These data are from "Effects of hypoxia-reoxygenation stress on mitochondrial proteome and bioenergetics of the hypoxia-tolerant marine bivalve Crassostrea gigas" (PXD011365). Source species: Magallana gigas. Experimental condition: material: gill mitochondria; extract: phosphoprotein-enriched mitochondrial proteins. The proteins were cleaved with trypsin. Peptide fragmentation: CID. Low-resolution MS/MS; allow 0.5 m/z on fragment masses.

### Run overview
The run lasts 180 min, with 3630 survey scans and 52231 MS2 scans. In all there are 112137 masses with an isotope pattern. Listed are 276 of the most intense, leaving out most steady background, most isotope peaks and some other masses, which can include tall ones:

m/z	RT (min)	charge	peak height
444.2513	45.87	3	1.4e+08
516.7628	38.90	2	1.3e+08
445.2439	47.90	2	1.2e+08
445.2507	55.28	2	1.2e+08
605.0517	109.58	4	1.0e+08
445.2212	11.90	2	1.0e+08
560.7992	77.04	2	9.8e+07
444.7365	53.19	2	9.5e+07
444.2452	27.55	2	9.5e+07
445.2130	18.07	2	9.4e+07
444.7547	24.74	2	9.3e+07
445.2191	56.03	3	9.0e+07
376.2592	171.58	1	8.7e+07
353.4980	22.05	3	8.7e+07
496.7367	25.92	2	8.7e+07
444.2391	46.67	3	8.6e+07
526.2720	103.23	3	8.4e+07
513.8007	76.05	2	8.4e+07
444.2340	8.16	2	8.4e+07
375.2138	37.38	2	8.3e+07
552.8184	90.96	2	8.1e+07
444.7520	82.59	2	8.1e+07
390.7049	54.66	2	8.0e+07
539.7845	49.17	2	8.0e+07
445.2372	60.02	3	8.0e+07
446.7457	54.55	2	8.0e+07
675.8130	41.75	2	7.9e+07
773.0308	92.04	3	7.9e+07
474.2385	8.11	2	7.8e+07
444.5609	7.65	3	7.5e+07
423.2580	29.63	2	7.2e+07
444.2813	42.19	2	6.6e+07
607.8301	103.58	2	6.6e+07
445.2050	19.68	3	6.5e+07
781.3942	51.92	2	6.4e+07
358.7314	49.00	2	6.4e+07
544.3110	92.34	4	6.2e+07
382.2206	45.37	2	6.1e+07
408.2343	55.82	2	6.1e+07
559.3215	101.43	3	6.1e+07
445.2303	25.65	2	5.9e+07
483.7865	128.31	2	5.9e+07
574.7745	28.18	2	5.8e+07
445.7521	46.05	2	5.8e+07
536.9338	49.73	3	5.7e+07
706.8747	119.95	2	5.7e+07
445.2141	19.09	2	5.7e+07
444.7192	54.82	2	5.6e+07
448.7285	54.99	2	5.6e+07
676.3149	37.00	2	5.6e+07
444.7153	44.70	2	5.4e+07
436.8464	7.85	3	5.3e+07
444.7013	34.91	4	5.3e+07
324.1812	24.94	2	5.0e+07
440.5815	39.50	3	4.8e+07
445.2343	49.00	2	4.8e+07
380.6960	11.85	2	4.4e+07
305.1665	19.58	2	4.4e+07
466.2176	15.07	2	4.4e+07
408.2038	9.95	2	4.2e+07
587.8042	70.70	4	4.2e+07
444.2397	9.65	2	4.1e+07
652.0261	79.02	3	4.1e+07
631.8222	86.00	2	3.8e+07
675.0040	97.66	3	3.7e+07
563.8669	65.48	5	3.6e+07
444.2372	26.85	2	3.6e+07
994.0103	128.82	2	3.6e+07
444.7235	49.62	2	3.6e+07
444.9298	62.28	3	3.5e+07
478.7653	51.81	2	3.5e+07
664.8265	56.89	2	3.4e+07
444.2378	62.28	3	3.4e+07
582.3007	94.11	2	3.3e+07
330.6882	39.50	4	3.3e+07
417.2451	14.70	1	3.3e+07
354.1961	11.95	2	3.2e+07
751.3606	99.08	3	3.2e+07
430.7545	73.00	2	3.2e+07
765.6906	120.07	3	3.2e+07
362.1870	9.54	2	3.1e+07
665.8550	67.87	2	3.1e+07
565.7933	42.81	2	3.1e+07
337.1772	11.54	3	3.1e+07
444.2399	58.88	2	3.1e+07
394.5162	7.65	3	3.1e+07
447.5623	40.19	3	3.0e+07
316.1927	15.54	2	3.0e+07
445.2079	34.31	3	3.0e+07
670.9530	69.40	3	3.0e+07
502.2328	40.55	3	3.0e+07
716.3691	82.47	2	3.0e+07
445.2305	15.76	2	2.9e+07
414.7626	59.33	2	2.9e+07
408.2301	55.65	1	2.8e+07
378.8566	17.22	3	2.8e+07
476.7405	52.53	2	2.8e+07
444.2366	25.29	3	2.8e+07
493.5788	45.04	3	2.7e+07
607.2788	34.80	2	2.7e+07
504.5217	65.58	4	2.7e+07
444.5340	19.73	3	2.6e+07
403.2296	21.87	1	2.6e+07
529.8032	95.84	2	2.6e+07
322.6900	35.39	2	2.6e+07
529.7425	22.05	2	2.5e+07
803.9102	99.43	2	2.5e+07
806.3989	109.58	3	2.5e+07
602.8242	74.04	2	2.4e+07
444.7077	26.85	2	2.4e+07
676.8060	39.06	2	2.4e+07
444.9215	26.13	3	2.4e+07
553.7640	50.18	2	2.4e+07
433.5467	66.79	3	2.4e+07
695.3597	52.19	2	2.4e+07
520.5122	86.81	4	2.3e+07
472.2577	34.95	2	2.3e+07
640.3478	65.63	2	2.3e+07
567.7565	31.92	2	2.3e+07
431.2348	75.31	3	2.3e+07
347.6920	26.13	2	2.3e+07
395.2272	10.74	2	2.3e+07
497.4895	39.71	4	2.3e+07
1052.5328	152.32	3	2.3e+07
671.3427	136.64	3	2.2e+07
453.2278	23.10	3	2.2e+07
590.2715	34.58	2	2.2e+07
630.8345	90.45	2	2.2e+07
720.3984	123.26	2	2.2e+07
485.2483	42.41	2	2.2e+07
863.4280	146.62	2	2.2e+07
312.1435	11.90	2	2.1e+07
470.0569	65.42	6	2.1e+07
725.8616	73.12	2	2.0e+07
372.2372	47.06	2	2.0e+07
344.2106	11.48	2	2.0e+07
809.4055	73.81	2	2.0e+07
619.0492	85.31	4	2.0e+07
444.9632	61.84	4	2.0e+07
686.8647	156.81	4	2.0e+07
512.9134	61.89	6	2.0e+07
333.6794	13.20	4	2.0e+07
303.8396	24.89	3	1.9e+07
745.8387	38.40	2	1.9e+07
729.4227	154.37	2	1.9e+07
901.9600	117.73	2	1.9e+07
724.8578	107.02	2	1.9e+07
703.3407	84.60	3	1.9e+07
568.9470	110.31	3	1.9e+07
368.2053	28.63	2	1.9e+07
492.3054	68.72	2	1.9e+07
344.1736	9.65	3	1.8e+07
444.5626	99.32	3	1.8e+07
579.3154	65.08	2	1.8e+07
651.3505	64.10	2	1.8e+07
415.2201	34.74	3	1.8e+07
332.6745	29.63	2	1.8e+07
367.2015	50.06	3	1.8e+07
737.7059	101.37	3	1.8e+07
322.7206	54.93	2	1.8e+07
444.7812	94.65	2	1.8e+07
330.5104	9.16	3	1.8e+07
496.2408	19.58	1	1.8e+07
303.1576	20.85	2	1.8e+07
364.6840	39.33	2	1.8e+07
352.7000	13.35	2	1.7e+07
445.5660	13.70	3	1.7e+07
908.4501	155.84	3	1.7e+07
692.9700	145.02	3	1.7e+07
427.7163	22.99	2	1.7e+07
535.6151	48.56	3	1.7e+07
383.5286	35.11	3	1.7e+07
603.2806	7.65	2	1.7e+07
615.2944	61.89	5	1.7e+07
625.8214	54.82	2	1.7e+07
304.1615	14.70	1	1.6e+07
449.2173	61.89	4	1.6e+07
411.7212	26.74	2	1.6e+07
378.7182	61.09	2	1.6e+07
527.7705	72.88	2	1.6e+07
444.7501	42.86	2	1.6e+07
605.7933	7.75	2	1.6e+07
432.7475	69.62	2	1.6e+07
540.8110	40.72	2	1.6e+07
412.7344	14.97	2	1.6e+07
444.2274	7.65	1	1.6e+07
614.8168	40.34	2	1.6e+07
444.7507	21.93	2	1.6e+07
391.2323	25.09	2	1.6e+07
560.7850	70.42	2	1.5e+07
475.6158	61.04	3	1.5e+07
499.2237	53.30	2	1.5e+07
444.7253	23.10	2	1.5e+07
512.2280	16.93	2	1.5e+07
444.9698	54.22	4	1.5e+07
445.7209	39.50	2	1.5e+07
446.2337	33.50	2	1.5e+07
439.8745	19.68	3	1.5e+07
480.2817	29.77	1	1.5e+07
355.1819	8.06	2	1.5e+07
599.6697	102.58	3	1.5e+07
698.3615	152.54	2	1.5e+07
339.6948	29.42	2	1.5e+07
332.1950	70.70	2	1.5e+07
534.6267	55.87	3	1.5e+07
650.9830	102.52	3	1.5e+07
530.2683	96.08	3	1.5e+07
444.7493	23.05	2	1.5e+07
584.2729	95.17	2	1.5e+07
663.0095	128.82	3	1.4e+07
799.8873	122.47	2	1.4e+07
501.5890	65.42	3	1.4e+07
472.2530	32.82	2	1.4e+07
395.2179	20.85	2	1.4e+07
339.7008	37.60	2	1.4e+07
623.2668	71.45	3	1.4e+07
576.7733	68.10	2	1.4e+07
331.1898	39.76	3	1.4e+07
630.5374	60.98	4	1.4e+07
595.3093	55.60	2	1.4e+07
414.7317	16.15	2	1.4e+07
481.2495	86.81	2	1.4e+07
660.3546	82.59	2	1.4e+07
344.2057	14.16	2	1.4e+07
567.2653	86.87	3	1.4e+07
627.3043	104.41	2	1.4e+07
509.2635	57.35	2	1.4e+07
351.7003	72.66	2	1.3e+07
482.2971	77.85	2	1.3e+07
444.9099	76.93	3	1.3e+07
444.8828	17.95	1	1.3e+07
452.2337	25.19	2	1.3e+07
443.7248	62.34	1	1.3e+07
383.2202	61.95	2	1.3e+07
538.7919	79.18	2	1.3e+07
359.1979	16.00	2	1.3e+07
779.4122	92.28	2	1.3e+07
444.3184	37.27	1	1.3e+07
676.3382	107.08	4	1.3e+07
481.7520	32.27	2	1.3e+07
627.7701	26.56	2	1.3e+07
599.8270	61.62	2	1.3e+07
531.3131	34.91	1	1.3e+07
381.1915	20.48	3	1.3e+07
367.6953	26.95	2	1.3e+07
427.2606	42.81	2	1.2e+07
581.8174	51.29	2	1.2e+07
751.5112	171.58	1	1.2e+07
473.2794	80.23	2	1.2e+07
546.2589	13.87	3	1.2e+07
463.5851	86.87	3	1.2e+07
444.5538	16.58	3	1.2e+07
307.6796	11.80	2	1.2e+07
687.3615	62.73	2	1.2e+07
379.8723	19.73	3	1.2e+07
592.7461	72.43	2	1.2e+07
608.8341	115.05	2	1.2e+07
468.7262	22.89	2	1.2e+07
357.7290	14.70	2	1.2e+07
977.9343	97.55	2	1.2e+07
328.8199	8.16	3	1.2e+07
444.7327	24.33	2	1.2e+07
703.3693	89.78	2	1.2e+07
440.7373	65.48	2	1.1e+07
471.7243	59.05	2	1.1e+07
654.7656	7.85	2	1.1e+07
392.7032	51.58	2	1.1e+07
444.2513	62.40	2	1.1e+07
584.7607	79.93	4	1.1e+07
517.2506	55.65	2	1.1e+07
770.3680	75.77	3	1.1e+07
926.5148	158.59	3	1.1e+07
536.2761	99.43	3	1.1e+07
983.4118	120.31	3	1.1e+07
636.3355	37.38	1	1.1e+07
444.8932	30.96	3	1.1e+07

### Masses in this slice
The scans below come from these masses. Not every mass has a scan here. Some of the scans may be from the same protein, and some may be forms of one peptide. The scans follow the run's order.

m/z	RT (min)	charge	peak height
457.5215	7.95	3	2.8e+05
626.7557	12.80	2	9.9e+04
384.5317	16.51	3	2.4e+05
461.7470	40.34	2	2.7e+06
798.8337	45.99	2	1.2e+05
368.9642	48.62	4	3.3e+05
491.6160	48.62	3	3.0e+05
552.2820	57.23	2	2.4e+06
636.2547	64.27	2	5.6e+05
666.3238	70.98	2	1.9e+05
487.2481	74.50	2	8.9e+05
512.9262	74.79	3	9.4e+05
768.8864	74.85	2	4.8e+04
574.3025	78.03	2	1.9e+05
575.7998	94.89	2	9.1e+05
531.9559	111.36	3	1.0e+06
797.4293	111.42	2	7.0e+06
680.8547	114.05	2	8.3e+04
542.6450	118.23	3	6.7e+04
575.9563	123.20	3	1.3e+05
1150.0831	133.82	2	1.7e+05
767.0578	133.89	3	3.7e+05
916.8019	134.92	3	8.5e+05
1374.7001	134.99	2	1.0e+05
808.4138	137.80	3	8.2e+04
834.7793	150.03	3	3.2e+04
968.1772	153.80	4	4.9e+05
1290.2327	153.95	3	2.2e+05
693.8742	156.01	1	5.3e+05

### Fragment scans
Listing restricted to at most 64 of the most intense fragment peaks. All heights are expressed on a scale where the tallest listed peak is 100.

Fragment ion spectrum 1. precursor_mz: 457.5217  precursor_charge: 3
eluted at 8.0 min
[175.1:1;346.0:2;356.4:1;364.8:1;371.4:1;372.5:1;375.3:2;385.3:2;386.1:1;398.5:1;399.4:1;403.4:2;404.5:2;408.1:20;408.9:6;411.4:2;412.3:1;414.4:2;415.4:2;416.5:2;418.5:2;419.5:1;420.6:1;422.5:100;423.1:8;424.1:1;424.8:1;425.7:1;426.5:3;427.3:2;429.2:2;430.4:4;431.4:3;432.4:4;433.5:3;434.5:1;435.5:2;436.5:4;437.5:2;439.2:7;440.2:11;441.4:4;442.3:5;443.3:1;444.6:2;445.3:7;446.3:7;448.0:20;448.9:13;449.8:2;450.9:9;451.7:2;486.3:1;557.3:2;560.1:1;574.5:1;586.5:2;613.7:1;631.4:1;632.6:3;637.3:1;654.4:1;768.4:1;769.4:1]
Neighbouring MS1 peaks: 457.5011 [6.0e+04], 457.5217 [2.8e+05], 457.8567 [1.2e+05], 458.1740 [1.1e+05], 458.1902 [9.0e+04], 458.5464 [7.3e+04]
Fragment annotation: no ion series assigned
Possible peptides: no reliable match

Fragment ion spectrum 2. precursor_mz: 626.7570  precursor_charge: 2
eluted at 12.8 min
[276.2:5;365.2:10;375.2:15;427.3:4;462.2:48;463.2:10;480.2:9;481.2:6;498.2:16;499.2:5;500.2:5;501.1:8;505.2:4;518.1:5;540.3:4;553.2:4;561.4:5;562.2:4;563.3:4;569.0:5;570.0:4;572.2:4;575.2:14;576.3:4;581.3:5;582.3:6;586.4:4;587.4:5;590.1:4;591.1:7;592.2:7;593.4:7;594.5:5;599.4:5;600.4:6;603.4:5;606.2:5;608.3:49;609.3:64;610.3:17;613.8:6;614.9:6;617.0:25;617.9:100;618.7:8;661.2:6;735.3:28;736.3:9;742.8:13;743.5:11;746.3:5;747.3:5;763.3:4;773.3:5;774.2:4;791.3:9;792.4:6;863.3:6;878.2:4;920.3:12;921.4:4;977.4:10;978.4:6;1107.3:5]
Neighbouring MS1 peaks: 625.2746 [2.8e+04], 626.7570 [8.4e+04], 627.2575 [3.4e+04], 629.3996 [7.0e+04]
Fragment annotation:
617.9 precursor-H2O^2
462.2 y5
735.3 y7
375.2 y4
575.2 y6
920.3 y9
977.4 y10
463.2 y5 13C
791.3 b7
736.3 y7 13C
480.2 y10-H2O^2
501.1 b5-NH3
661.2 b6-NH3
978.4 y10 13C
863.3 y8
792.4 b7 13C
518.1 b5
276.2 b2
773.3 b7-H2O
921.4 y9 13C
576.3 y6 13C
878.2 b8
763.3 a7
Possible peptides:
1) C[+57.0215]N[+0.9840]GGQC[+57.0215]ISGGNK, 0.98
Protein: CUB domain-containing protein (A0A8W8KBQ7, Magallana gigas)

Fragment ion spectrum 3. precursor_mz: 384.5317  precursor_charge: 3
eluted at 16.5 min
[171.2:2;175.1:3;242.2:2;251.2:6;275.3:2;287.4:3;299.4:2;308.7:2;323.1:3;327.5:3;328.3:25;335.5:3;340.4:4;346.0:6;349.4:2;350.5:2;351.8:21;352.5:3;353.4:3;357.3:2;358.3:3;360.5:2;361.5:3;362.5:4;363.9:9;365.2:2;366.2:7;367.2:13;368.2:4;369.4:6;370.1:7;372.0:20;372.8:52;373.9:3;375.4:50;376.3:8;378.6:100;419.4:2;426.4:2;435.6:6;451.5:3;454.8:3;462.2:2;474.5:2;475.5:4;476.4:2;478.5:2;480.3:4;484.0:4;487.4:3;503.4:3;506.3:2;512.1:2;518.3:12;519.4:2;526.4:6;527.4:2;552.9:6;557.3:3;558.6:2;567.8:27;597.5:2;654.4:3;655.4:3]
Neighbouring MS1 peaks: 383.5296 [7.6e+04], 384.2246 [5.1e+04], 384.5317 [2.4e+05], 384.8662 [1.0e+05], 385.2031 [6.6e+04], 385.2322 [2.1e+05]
Fragment annotation: no ion series assigned
Possible peptides: unassigned

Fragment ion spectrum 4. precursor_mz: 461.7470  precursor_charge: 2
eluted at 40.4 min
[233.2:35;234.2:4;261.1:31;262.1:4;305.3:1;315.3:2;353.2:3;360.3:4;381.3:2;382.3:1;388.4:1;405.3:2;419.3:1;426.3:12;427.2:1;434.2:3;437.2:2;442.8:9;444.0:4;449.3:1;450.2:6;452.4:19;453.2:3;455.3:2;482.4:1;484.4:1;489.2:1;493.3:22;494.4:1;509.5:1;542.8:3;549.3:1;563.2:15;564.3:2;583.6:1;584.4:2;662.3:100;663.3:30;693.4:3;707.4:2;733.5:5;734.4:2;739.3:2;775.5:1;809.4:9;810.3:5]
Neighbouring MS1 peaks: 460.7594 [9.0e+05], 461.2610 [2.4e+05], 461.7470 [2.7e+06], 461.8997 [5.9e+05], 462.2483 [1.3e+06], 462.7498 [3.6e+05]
Fragment annotation:
662.3 y6
233.2 a2
261.1 b2
663.3 y6 13C
563.2 y5
809.4 y7
810.3 y7 13C
360.3 b3
434.2 y4
564.3 y5 13C
Possible peptides:
1) IFVEEGTK, 0.99
Protein: Acetyltransferase component of pyruvate dehydrogenase complex (A0A8W8MV80, Magallana gigas)

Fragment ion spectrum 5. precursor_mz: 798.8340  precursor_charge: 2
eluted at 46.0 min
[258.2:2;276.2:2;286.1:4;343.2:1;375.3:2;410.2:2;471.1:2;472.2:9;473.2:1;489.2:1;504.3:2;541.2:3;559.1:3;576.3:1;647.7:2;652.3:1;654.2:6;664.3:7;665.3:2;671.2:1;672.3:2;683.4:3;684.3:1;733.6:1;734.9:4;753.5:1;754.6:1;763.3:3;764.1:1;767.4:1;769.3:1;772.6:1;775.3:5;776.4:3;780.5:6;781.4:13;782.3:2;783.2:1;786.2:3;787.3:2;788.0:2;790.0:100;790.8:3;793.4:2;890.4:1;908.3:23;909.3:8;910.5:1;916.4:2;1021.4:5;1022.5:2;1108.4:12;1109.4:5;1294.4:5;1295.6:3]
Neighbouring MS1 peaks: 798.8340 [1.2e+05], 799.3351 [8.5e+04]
Fragment annotation:
790.0 precursor-H2O^2
908.3 y7
1108.4 y9
472.2 b4-NH3
909.3 y7 13C
664.3 y5
1021.4 y8
1294.4 y11
1109.4 y9 13C
775.3 y6-H2O
734.9 y12^2
286.1 b2-NH3
1295.6 y11 13C
559.1 b5-NH3
786.2 b7-H2O
504.3 y4
1022.5 y8 13C
647.7 y11^2
672.3 b6-NH3
665.3 y5 13C
473.2 b4-NH3 13C
Possible peptides:
1) QC[+71.0371]GESIDEC[+57.0215]EVTR, 0.75
2) other, 0.25
Protein: CUB domain-containing protein (A0A8W8KBQ7, Magallana gigas), if the peptide is right

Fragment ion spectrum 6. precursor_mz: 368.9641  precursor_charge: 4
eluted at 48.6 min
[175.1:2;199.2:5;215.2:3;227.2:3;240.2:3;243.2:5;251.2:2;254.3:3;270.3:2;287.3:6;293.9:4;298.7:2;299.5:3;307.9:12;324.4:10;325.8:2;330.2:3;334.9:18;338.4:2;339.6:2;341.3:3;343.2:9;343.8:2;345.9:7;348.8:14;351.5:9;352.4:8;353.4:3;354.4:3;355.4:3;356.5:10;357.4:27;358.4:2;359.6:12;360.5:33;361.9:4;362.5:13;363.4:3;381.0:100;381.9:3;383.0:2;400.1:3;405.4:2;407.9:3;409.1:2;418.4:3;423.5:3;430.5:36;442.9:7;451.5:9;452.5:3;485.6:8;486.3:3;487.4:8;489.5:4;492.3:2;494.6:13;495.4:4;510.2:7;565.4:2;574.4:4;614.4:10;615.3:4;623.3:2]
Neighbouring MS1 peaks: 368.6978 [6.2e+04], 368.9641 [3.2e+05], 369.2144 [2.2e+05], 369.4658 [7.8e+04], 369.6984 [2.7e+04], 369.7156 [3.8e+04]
Fragment annotation:
381.0 y7^2
430.5 y8^2
357.4 b6^2
307.9 b5^2
614.4 b5
324.4 y6^2
343.2 a3
485.6 b9^2 or y9-H2O^2
615.3 b5 13C
Possible peptides:
1) KELNEVLSGDKIK, 0.90
Protein: Acetyltransferase component of pyruvate dehydrogenase complex (A0A8W8MV80, Magallana gigas)

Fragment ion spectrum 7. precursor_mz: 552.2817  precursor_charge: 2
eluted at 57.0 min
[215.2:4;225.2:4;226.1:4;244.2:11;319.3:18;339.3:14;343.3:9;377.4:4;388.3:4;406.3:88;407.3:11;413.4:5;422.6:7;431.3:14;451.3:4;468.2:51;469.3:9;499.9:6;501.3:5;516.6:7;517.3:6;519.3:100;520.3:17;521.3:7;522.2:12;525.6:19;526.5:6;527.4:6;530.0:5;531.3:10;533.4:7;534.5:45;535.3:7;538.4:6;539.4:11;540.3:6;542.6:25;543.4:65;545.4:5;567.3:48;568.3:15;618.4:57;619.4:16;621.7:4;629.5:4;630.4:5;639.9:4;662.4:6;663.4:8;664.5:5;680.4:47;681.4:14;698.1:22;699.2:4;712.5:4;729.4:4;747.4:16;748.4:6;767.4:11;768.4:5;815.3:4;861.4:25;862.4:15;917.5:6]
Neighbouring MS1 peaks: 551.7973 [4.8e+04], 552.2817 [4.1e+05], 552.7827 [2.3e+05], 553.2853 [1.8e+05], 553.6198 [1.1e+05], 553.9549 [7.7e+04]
Fragment annotation:
519.3 y5
406.3 y4
543.4 precursor-H2O^2
618.4 y6
468.2 b4-H2O
567.3 b5-H2O
680.4 b6-H2O
861.4 y8
319.3 y3
520.3 y5 13C
619.4 y6 13C
747.4 y7
862.4 y8 13C
431.3 y8^2
339.3 b3-H2O
767.4 b7-H2O
244.2 y2-H2O
407.3 y4 13C
748.4 y7 13C
501.3 y5-H2O
225.2 b2-H2O
388.3 y4-H2O
729.4 y7-H2O
215.2 a2
Possible peptides:
1) ELNEVLSGDK, 0.99
Protein: Acetyltransferase component of pyruvate dehydrogenase complex (A0A8W8MV80, Magallana gigas)

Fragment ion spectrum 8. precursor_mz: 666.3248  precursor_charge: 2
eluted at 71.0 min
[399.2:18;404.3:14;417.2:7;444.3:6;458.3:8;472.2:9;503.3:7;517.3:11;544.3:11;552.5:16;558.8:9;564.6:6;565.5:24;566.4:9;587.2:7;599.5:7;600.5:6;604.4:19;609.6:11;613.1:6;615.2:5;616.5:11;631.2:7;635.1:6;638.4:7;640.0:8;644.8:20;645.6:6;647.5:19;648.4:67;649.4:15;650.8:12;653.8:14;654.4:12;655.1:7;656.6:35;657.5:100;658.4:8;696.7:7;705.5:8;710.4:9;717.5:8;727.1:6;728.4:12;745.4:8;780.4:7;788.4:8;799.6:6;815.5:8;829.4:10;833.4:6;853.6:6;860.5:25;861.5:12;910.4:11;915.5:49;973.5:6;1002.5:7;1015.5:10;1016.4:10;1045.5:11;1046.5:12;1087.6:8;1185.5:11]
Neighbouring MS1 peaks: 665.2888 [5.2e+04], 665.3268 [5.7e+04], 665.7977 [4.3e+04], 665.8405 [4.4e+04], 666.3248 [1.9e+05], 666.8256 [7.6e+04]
Fragment annotation:
657.5 precursor-H2O^2
915.5 y9
604.4 y6
399.2 b4-H2O
552.5 y11^2
404.3 y4
728.4 b7
910.4 b9-H2O
829.4 b8
710.4 b7-H2O
458.3 y9^2
717.5 y7
503.3 y5
417.2 b4
1002.5 y10
615.2 b6
Possible peptides:
1) [+42.0106]-ADTSPTLTVGGDR, 0.99
Protein: T-complex protein 1 subunit alpha (CGI_10018918, K1RAJ1, Magallana gigas)

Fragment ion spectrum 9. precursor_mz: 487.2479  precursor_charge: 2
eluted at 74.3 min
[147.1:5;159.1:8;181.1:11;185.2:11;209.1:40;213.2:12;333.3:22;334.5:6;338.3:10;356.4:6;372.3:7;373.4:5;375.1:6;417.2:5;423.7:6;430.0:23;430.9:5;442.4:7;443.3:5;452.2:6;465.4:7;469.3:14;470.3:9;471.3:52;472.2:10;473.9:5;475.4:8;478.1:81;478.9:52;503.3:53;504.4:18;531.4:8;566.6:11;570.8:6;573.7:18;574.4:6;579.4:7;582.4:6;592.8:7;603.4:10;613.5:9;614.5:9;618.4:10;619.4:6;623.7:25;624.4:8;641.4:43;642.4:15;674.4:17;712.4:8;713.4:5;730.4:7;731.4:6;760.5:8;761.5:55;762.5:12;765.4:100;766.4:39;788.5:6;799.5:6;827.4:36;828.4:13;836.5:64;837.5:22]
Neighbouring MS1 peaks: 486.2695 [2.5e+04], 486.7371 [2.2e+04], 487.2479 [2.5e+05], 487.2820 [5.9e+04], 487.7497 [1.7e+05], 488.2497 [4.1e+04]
Fragment annotation:
765.4 y6
478.1 precursor-H2O^2
836.5 y7
503.3 y4
471.3 b4
641.4 b6
209.1 b2
766.4 y6 13C
827.4 b7
333.3 y2
837.5 y7 13C
504.4 y4 13C
642.4 b6 13C
828.4 b7 13C
181.1 a2
338.3 b3-H2O
618.4 y5
472.2 b4 13C
159.1 immonium W
147.1 y1
Possible peptides:
1) HAFDGLWK, 0.99
Protein: Mitochondrial dicarboxylate carrier (A0A8W8LGV1, Magallana gigas)

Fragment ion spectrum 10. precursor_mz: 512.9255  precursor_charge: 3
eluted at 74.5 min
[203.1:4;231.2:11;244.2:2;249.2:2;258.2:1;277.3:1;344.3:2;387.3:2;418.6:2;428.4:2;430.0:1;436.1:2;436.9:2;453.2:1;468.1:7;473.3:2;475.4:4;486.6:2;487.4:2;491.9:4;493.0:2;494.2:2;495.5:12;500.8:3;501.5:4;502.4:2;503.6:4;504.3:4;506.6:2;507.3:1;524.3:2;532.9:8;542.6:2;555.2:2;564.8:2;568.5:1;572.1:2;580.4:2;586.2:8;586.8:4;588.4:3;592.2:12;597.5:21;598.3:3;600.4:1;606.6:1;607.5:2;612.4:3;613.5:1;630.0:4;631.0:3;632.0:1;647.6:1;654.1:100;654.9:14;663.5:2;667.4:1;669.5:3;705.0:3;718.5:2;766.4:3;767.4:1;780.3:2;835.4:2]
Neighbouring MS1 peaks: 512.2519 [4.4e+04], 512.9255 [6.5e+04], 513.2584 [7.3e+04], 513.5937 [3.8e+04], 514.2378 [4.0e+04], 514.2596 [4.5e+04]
Fragment annotation:
654.1 y11^2
597.5 y10^2
231.2 b2
532.9 y9^2
203.1 a2
475.4 y8^2
344.3 b3
Possible peptides:
1) TELEDIQAIHPDR, 0.99
Protein: NADH-cytochrome b5 reductase (A0A8W8MU76, Magallana gigas)

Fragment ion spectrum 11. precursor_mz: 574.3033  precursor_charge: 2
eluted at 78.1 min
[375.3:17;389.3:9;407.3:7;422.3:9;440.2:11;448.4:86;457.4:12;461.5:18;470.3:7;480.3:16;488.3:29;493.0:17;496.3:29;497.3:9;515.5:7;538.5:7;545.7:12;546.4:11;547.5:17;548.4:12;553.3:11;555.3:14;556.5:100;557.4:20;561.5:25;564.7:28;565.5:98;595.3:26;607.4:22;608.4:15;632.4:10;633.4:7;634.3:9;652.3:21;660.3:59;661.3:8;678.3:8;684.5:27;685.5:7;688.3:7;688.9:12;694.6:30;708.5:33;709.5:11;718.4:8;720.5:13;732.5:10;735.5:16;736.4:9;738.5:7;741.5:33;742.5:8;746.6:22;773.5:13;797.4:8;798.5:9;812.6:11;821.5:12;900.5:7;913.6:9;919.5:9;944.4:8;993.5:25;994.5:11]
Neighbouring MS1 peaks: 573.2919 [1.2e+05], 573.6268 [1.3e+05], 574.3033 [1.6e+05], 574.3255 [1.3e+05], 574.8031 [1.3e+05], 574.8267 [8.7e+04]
Fragment annotation:
565.5 precursor-H2O^2
708.5 y6
496.3 y4
595.3 y5
993.5 y9
652.3 b7
821.5 y7
440.2 b5
709.5 y6 13C
553.3 b6
994.5 y9 13C
422.3 b5-H2O
798.5 b8-NH3
497.3 y4 13C
944.4 b9
797.4 b8-H2O
Possible peptides:
1) GPN[+0.9840]GLLVYEGK, 0.98
Protein: NADH-cytochrome b5 reductase (A0A8W8MU76, Magallana gigas)

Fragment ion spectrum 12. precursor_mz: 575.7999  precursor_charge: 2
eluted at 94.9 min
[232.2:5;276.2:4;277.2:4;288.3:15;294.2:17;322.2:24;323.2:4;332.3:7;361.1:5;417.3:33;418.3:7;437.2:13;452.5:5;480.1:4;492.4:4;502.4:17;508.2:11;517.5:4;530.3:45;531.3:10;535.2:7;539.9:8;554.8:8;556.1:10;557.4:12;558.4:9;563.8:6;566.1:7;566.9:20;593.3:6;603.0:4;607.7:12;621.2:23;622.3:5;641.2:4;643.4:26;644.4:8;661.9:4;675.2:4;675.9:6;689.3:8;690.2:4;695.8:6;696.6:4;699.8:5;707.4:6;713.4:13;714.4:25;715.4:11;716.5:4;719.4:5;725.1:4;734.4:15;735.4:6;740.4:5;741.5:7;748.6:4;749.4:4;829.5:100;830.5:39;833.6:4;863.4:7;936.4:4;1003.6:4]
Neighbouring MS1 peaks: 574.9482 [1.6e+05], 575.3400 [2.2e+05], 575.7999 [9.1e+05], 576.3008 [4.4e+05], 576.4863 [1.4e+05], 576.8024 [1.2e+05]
Fragment annotation:
829.5 y7
530.3 y4
830.5 y7 13C
417.3 y3
643.4 y5
714.4 y6
322.2 b2 or y5^2
621.2 b5
566.9 precursor-H2O^2
502.4 y8^2
294.2 a2
734.4 b6
288.3 y2
437.2 b3
508.2 b4
715.4 y6 13C
531.3 y4 13C
644.4 y5 13C
418.3 y3 13C
863.4 b7
593.3 a5
735.4 b6 13C
622.3 b5 13C
480.1 a4
1003.6 y8
Possible peptides:
1) FC[+71.0371]DALIEIR, 0.90
Protein: glycine dehydrogenase (aminomethyl-transferring) (CGI_10021361, K1RG52, Magallana gigas)

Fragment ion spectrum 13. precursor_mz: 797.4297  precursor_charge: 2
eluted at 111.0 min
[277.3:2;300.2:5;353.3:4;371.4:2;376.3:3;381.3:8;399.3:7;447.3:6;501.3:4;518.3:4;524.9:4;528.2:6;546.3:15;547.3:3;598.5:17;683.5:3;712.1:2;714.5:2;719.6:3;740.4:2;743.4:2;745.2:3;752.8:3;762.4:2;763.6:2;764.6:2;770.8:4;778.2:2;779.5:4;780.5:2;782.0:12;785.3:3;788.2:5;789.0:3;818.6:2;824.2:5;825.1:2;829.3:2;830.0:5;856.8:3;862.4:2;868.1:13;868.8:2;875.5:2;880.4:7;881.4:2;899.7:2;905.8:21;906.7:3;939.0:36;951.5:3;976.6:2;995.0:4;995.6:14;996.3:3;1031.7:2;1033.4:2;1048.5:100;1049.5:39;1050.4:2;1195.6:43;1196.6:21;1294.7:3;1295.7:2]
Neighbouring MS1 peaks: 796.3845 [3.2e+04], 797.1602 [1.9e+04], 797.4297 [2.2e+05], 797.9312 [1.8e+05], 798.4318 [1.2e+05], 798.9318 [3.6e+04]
Fragment annotation:
1048.5 y10
1195.6 y11
1049.5 y10 13C
1196.6 y11 13C
598.5 y11^2
546.3 b5
381.3 b4-H2O
880.4 y8
399.3 b4
528.2 b5-H2O
300.2 b3
518.3 a5
524.9 y10^2
1294.7 y12
951.5 y9
683.5 y13^2
547.3 b5 13C
371.4 a4
881.4 y8 13C
714.5 b7
1295.7 y12 13C
Possible peptides:
1) EVAVFPAPFVTSTTK, 0.90
Protein: glycine dehydrogenase (aminomethyl-transferring) (CGI_10021361, K1RG52, Magallana gigas)

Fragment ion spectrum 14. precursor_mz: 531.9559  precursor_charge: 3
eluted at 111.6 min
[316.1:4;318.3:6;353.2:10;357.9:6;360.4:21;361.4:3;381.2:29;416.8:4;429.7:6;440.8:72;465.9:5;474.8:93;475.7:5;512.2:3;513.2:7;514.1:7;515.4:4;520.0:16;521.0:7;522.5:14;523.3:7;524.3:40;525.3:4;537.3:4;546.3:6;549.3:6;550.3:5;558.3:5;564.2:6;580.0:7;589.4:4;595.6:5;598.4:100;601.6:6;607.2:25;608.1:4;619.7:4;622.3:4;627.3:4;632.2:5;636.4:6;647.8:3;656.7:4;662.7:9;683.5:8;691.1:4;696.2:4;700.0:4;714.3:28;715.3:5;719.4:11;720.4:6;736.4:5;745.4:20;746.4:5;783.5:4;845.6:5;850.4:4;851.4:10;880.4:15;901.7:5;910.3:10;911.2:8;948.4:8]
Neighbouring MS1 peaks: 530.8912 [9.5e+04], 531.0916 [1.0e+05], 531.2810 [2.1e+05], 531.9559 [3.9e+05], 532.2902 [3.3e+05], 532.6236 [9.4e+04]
The same neutral mass as scan 13, at another charge. Shared peaks include scan 13's b5, b7, y8, y11^2 and y13^2.
Fragment annotation:
598.4 y11^2
440.8 y8^2
381.2 b4-H2O
714.3 b7
880.4 y8
683.5 y13^2
546.3 b5
636.4 y6
715.3 b7 13C
783.5 y7
537.3 y5
Possible peptides:
1) EVAVFPAPFVTSTTK, 0.99
Protein: glycine dehydrogenase (aminomethyl-transferring) (CGI_10021361, K1RG52, Magallana gigas)

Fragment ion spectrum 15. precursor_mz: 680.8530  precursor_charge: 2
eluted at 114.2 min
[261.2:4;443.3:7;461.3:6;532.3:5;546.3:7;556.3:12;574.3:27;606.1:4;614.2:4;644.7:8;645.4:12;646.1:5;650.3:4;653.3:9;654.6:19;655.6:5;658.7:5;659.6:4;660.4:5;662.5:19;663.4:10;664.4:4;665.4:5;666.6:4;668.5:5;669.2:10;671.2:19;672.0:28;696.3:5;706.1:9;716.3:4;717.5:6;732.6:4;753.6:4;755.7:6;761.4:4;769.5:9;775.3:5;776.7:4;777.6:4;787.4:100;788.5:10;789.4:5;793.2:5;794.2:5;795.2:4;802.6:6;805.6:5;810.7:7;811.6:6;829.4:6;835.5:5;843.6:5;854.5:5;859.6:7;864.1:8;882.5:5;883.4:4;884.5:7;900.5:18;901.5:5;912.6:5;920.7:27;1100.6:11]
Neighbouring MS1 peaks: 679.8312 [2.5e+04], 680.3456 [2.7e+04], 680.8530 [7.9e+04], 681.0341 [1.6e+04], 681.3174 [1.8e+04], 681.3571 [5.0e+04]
Fragment annotation:
787.4 y7
672.0 precursor-H2O^2
574.3 b5
671.2 b6
900.5 y8
556.3 b5-H2O
1100.6 y10
788.5 y7 13C
769.5 y7-H2O
653.3 b6-H2O
546.3 a5
461.3 b4
882.5 y8-H2O
261.2 b2
Possible peptides:
1) MESLIPDDISLK, 0.90
Protein: L-ascorbate oxidase (A0A8W8MY21, Magallana gigas)

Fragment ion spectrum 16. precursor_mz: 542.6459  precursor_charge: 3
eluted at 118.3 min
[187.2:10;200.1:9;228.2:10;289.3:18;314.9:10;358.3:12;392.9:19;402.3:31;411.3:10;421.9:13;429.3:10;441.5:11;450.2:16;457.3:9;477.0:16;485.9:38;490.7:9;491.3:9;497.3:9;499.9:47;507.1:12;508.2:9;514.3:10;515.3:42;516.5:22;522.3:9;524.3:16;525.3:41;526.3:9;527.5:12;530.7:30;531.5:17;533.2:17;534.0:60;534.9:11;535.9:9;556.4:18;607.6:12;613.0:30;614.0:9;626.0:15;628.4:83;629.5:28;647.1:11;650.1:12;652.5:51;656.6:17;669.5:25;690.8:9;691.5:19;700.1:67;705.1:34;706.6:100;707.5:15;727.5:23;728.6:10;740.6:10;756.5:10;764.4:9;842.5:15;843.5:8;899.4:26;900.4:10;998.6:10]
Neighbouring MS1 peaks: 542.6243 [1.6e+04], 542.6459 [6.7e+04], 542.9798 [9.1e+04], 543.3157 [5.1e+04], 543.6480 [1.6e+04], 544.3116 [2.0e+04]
Fragment annotation:
628.4 y6
700.1 y13^2
499.9 b9^2
515.3 y5
485.9 y9^2
705.1 b13^2
402.3 y4
613.0 b11^2
629.5 y6 13C
899.4 b8
669.5 b12^2
727.5 y7
392.9 b7^2
289.3 y3
556.4 b10^2
656.6 y12^2
450.2 b8^2
842.5 y8
421.9 y8^2
429.3 b4
314.9 y6^2
228.2 b2
756.5 y14^2
514.3 a5
728.6 y7 13C
900.4 b8 13C
740.6 b14^2
200.1 a2 or y2-H2O
843.5 y8 13C
Possible peptides:
1) [+57.0215]-GLSNINQDVLLLAAK, 0.65
2) other, 0.35
Protein: Acetyltransferase component of pyruvate dehydrogenase complex (A0A8W8MV80, Magallana gigas), if the peptide is right

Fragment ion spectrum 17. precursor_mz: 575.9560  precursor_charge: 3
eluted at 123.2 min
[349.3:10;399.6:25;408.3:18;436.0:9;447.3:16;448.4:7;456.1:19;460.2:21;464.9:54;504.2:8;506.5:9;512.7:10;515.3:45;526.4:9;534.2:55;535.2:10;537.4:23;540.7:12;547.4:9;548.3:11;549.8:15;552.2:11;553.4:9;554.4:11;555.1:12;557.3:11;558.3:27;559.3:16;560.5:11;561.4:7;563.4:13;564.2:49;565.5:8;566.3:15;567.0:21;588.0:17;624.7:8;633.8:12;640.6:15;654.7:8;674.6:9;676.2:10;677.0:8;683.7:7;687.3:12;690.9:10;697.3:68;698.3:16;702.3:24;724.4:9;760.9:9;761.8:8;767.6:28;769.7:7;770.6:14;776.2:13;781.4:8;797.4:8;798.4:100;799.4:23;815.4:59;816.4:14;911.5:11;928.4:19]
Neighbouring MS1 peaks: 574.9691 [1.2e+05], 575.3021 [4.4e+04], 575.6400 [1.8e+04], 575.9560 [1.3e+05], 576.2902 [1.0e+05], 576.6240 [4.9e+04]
Fragment annotation:
798.4 y7
697.3 y6
815.4 b8
534.2 y5
464.9 b9^2
515.3 b10^2
702.3 b7
799.4 y7 13C
460.2 b5
928.4 b9
408.3 b8^2
698.3 y6 13C
447.3 y4
640.6 b12^2
816.4 b8 13C
633.8 y11^2
911.5 y8
535.2 y5 13C
512.7 y9^2
797.4 b8-H2O
683.7 y12^2
Possible peptides:
1) SSDAVLELITYSNDAK, 0.99
Protein: G-protein coupled receptor 133 (A0A8W8NH01, Magallana gigas)

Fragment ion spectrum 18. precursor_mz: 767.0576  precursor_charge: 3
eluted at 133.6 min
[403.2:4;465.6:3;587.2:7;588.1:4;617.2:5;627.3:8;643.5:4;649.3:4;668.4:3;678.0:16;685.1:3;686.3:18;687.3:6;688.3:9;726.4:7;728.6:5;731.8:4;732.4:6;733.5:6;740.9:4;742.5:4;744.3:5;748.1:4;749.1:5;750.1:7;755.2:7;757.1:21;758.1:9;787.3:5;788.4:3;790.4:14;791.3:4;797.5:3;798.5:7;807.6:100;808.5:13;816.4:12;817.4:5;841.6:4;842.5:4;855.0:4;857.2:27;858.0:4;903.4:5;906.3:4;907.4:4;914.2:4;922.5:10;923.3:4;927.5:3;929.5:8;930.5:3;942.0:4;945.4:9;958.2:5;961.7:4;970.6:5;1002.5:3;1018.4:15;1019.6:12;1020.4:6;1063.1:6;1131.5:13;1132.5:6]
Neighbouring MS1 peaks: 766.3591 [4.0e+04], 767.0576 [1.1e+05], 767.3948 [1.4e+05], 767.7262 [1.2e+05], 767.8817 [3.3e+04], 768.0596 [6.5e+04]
Fragment annotation:
807.6 y16^2
857.2 y17^2
757.1 y15^2
686.3 b7
678.0 y13^2
816.4 y7
922.5 y18^2
945.4 b10
688.3 y6
929.5 y8
587.2 b6
687.3 b7 13C
787.3 b8
817.4 y7 13C
617.2 y5
588.1 b6 13C
649.3 y12^2
930.5 y8 13C
1002.5 b11
788.4 b8 13C
927.5 b10-H2O
Possible peptides:
1) GVDLAMVTGTGPN[+0.9840]GVIQADDVLR, 0.90
Protein: Acetyltransferase component of pyruvate dehydrogenase complex (A0A8W8MV80, Magallana gigas)

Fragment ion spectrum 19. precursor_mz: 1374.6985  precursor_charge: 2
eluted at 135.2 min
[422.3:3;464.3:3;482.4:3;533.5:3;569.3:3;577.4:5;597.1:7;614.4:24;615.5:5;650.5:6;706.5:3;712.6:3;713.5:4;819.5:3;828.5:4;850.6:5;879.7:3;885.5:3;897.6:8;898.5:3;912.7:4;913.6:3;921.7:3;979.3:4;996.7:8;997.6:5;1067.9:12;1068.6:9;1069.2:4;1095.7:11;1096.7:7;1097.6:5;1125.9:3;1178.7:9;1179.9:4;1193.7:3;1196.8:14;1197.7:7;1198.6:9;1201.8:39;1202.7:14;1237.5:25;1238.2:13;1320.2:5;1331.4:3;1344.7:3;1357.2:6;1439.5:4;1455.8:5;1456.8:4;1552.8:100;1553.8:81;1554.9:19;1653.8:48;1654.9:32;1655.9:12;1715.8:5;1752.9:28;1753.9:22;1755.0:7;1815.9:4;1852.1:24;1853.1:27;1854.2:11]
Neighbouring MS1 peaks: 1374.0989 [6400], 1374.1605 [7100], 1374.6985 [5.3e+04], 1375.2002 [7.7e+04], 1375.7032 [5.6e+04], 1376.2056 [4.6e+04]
Fragment annotation:
1552.8 y14
1553.8 y14 13C
1653.8 y15
1201.8 y23^2
1654.9 y15 13C
1752.9 y16
1853.1 y17 13C
1237.5 y24^2
614.4 b6
1852.1 y17
1753.9 y16 13C
1196.8 b12
1095.7 b11
1198.6 y10
1178.7 b12-H2O
897.6 b9
996.7 b10
1197.7 b12 13C
1096.7 b11 13C
577.4 y5
1455.8 y13
615.5 b6 13C
997.6 b10 13C
1456.8 y13 13C
879.7 b9-H2O
464.3 y4
819.5 y7
898.5 b9 13C
706.5 y6
Possible peptides:
1) FQAPAVPSVVVTPGAEYTDIELTGMR, 0.99
Protein: Acetyltransferase component of pyruvate dehydrogenase complex (A0A8W8MV80, Magallana gigas)

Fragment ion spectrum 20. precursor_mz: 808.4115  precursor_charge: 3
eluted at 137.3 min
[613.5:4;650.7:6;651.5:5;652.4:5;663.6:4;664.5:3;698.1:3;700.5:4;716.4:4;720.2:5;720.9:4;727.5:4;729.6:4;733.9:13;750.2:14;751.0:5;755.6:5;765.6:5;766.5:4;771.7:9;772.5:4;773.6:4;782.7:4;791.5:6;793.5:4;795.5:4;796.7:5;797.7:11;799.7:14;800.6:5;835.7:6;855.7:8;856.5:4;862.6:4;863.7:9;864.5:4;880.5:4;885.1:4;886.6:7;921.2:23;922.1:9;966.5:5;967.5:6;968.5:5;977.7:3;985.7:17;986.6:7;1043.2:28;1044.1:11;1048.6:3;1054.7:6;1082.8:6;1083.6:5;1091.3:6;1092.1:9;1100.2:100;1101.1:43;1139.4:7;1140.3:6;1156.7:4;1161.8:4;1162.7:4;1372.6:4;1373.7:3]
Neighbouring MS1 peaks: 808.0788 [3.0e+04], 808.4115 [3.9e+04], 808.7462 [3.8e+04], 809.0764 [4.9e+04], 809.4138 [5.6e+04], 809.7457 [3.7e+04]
Fragment annotation:
771.7 y15^2
880.5 b7
Possible peptides:
1) LQPHEFQGGTFTISNLGMFGIK picked at isotope +1, 0.45
2) LQPHEFQGGTFTISN[+0.9840]LGMFGIK, 0.05
3) other, 0.50
Protein: Acetyltransferase component of pyruvate dehydrogenase complex (A0A8W8MV80, Magallana gigas), if the peptide is right

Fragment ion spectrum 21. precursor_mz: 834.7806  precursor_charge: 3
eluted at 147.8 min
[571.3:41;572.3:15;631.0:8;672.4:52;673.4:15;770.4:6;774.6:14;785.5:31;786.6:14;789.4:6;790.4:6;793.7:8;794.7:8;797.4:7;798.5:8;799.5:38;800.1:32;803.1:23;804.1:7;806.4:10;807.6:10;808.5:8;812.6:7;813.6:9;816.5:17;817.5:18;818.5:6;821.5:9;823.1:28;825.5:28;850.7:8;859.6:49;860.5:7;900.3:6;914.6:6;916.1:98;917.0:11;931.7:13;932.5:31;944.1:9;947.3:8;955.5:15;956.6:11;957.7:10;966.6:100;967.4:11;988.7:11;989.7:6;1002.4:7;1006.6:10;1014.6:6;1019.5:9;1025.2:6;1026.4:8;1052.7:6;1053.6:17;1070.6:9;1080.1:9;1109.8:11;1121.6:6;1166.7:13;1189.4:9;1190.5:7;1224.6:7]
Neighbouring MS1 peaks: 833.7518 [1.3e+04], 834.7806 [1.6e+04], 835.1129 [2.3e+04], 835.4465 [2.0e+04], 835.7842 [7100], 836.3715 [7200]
Fragment annotation:
966.6 b19^2
916.1 b18^2
672.4 y6
859.6 b17^2
571.3 y5
785.5 y7
803.1 b16^2
955.5 y9
673.4 y6 13C
572.3 y5 13C
786.6 y7 13C
774.6 b15^2
956.6 y9 13C
806.4 b7
1189.4 b11
1019.5 b9
631.0 b12^2
1026.4 y10
1190.5 b11 13C
1002.4 b9-NH3
789.4 b7-NH3
Possible peptides:
1) QYNSVDVNVAVATDAGLITPIVSR, 0.90
Protein: Acetyltransferase component of pyruvate dehydrogenase complex (A0A8W8MV80, Magallana gigas)

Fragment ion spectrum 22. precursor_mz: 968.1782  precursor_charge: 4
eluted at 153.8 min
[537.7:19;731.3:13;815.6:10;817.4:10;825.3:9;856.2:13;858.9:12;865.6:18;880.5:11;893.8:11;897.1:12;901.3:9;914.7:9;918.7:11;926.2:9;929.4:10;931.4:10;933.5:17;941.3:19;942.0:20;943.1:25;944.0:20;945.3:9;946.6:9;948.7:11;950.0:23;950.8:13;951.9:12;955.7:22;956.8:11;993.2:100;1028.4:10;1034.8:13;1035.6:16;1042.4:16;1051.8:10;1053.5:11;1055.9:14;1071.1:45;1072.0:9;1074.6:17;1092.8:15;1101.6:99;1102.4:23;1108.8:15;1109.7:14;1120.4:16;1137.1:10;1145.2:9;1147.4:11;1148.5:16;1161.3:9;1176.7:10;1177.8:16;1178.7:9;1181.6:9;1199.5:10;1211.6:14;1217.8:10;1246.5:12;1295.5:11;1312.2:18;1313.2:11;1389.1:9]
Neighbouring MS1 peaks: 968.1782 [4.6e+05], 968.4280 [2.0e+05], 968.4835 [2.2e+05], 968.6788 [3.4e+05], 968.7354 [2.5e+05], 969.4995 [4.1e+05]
Fragment annotation:
1101.6 y18^2
1312.2 y21^2
1074.6 y9
731.3 y6
1246.5 b11
1147.4 b10
931.4 b16^2
1181.6 y19^2
Possible peptides:
1) IDDIYGDQNLVC[+57.0215]TC[+57.0215]PPMEMYYESPFVDELAQR picked at isotope +1, 0.90
Protein: glycine dehydrogenase (aminomethyl-transferring) (CGI_10021361, K1RG52, Magallana gigas)

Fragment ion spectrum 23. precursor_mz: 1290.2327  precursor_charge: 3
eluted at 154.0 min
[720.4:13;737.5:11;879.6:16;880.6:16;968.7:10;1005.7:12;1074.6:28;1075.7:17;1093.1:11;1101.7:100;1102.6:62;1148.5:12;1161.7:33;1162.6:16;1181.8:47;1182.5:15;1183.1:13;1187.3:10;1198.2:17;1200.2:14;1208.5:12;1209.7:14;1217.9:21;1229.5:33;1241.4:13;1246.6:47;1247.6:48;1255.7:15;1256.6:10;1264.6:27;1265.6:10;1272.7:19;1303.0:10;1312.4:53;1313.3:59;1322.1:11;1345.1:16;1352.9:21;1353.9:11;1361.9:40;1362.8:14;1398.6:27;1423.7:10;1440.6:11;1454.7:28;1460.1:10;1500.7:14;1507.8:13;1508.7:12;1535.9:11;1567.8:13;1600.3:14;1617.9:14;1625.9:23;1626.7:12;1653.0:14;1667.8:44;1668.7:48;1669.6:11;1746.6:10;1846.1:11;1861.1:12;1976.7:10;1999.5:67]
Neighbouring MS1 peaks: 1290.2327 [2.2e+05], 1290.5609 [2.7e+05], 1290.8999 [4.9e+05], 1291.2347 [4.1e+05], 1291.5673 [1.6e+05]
Fragment annotation:
1101.7 y18^2
1312.4 y21^2
1668.7 b14 13C
1246.6 b11
1181.8 y19^2
1667.8 b14
1361.9 y22^2
1161.7 y10
1229.5 b11-NH3
1074.6 y9
1272.7 y11-H2O
1075.7 y9 13C
1162.6 y10 13C
1507.8 b13
1208.5 b20^2
1508.7 b13 13C
Possible peptides:
1) IDDIYGDQNLVC[+57.0215]TC[+57.0215]PPMEMYYESPFVDELAQR, 0.60
2) other, 0.40
Protein: glycine dehydrogenase (aminomethyl-transferring) (CGI_10021361, K1RG52, Magallana gigas), if the peptide is right

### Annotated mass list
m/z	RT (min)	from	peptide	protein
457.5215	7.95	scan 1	no label	-
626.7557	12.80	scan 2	C[+57.0215]N[+0.9840]GGQC[+57.0215]ISGGNK	CUB domain-containing protein (A0A8W8KBQ7)
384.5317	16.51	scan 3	no label	-
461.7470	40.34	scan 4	IFVEEGTK	Acetyltransferase component of pyruvate dehydrogenase complex (A0A8W8MV80)
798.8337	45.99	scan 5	QC[+71.0371]GESIDEC[+57.0215]EVTR (uncertain)	CUB domain-containing protein (A0A8W8KBQ7), if the peptide is right
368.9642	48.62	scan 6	KELNEVLSGDKIK	Acetyltransferase component of pyruvate dehydrogenase complex (A0A8W8MV80)
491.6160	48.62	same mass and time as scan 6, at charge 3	KELNEVLSGDKIK	Acetyltransferase component of pyruvate dehydrogenase complex (A0A8W8MV80)
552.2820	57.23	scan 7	ELNEVLSGDK	Acetyltransferase component of pyruvate dehydrogenase complex (A0A8W8MV80)
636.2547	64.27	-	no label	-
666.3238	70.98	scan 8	[+42.0106]-ADTSPTLTVGGDR	T-complex protein 1 subunit alpha (K1RAJ1)
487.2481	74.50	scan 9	HAFDGLWK	Mitochondrial dicarboxylate carrier (A0A8W8LGV1)
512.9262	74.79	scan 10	TELEDIQAIHPDR	NADH-cytochrome b5 reductase (A0A8W8MU76)
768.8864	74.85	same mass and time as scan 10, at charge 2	TELEDIQAIHPDR	NADH-cytochrome b5 reductase (A0A8W8MU76)
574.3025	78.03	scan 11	GPN[+0.9840]GLLVYEGK	NADH-cytochrome b5 reductase (A0A8W8MU76)
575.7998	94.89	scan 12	FC[+71.0371]DALIEIR	glycine dehydrogenase (aminomethyl-transferring) (K1RG52)
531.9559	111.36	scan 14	EVAVFPAPFVTSTTK	glycine dehydrogenase (aminomethyl-transferring) (K1RG52)
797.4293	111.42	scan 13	EVAVFPAPFVTSTTK	glycine dehydrogenase (aminomethyl-transferring) (K1RG52)
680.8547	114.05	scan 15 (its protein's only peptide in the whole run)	MESLIPDDISLK	L-ascorbate oxidase (A0A8W8MY21) (rests on one peptide)
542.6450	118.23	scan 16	[+57.0215]-GLSNINQDVLLLAAK (uncertain)	Acetyltransferase component of pyruvate dehydrogenase complex (A0A8W8MV80), if the peptide is right
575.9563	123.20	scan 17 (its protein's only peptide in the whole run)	SSDAVLELITYSNDAK	G-protein coupled receptor 133 (A0A8W8NH01) (rests on one peptide)
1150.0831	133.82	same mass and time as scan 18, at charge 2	GVDLAMVTGTGPN[+0.9840]GVIQADDVLR	Acetyltransferase component of pyruvate dehydrogenase complex (A0A8W8MV80)
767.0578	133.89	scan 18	GVDLAMVTGTGPN[+0.9840]GVIQADDVLR	Acetyltransferase component of pyruvate dehydrogenase complex (A0A8W8MV80)
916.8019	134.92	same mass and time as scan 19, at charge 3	FQAPAVPSVVVTPGAEYTDIELTGMR	Acetyltransferase component of pyruvate dehydrogenase complex (A0A8W8MV80)
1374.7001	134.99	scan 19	FQAPAVPSVVVTPGAEYTDIELTGMR	Acetyltransferase component of pyruvate dehydrogenase complex (A0A8W8MV80)
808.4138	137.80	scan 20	LQPHEFQGGTFTISNLGMFGIK picked at isotope +1 (only a guess)	Acetyltransferase component of pyruvate dehydrogenase complex (A0A8W8MV80), if the peptide is right
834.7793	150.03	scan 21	QYNSVDVNVAVATDAGLITPIVSR	Acetyltransferase component of pyruvate dehydrogenase complex (A0A8W8MV80)
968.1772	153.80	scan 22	IDDIYGDQNLVC[+57.0215]TC[+57.0215]PPMEMYYESPFVDELAQR picked at isotope +1	glycine dehydrogenase (aminomethyl-transferring) (K1RG52)
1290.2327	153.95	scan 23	IDDIYGDQNLVC[+57.0215]TC[+57.0215]PPMEMYYESPFVDELAQR (uncertain)	glycine dehydrogenase (aminomethyl-transferring) (K1RG52), if the peptide is right
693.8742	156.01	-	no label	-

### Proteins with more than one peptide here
- Scans 4, 6, 7, 18, 19 and 21: 6 peptides of Acetyltransferase component of pyruvate dehydrogenase complex (A0A8W8MV80, Magallana gigas). These scans cover residues 163-170, 274-322, 355-367 and 399-422 of its 542 residues. Scans 16 and 20 may belong here too.
- Scans 10 and 11: 2 peptides of NADH-cytochrome b5 reductase (A0A8W8MU76, Magallana gigas). These scans cover residues 150-160 and 226-238 of its 307 residues.
- Scans 12, 13, 14 and 22: 3 peptides of glycine dehydrogenase (aminomethyl-transferring) (CGI_10021361, K1RG52, Magallana gigas). These scans cover residues 1133-1141, 1181-1195 and 1203-1234 of its 1243 residues. Scan 23 may belong here too.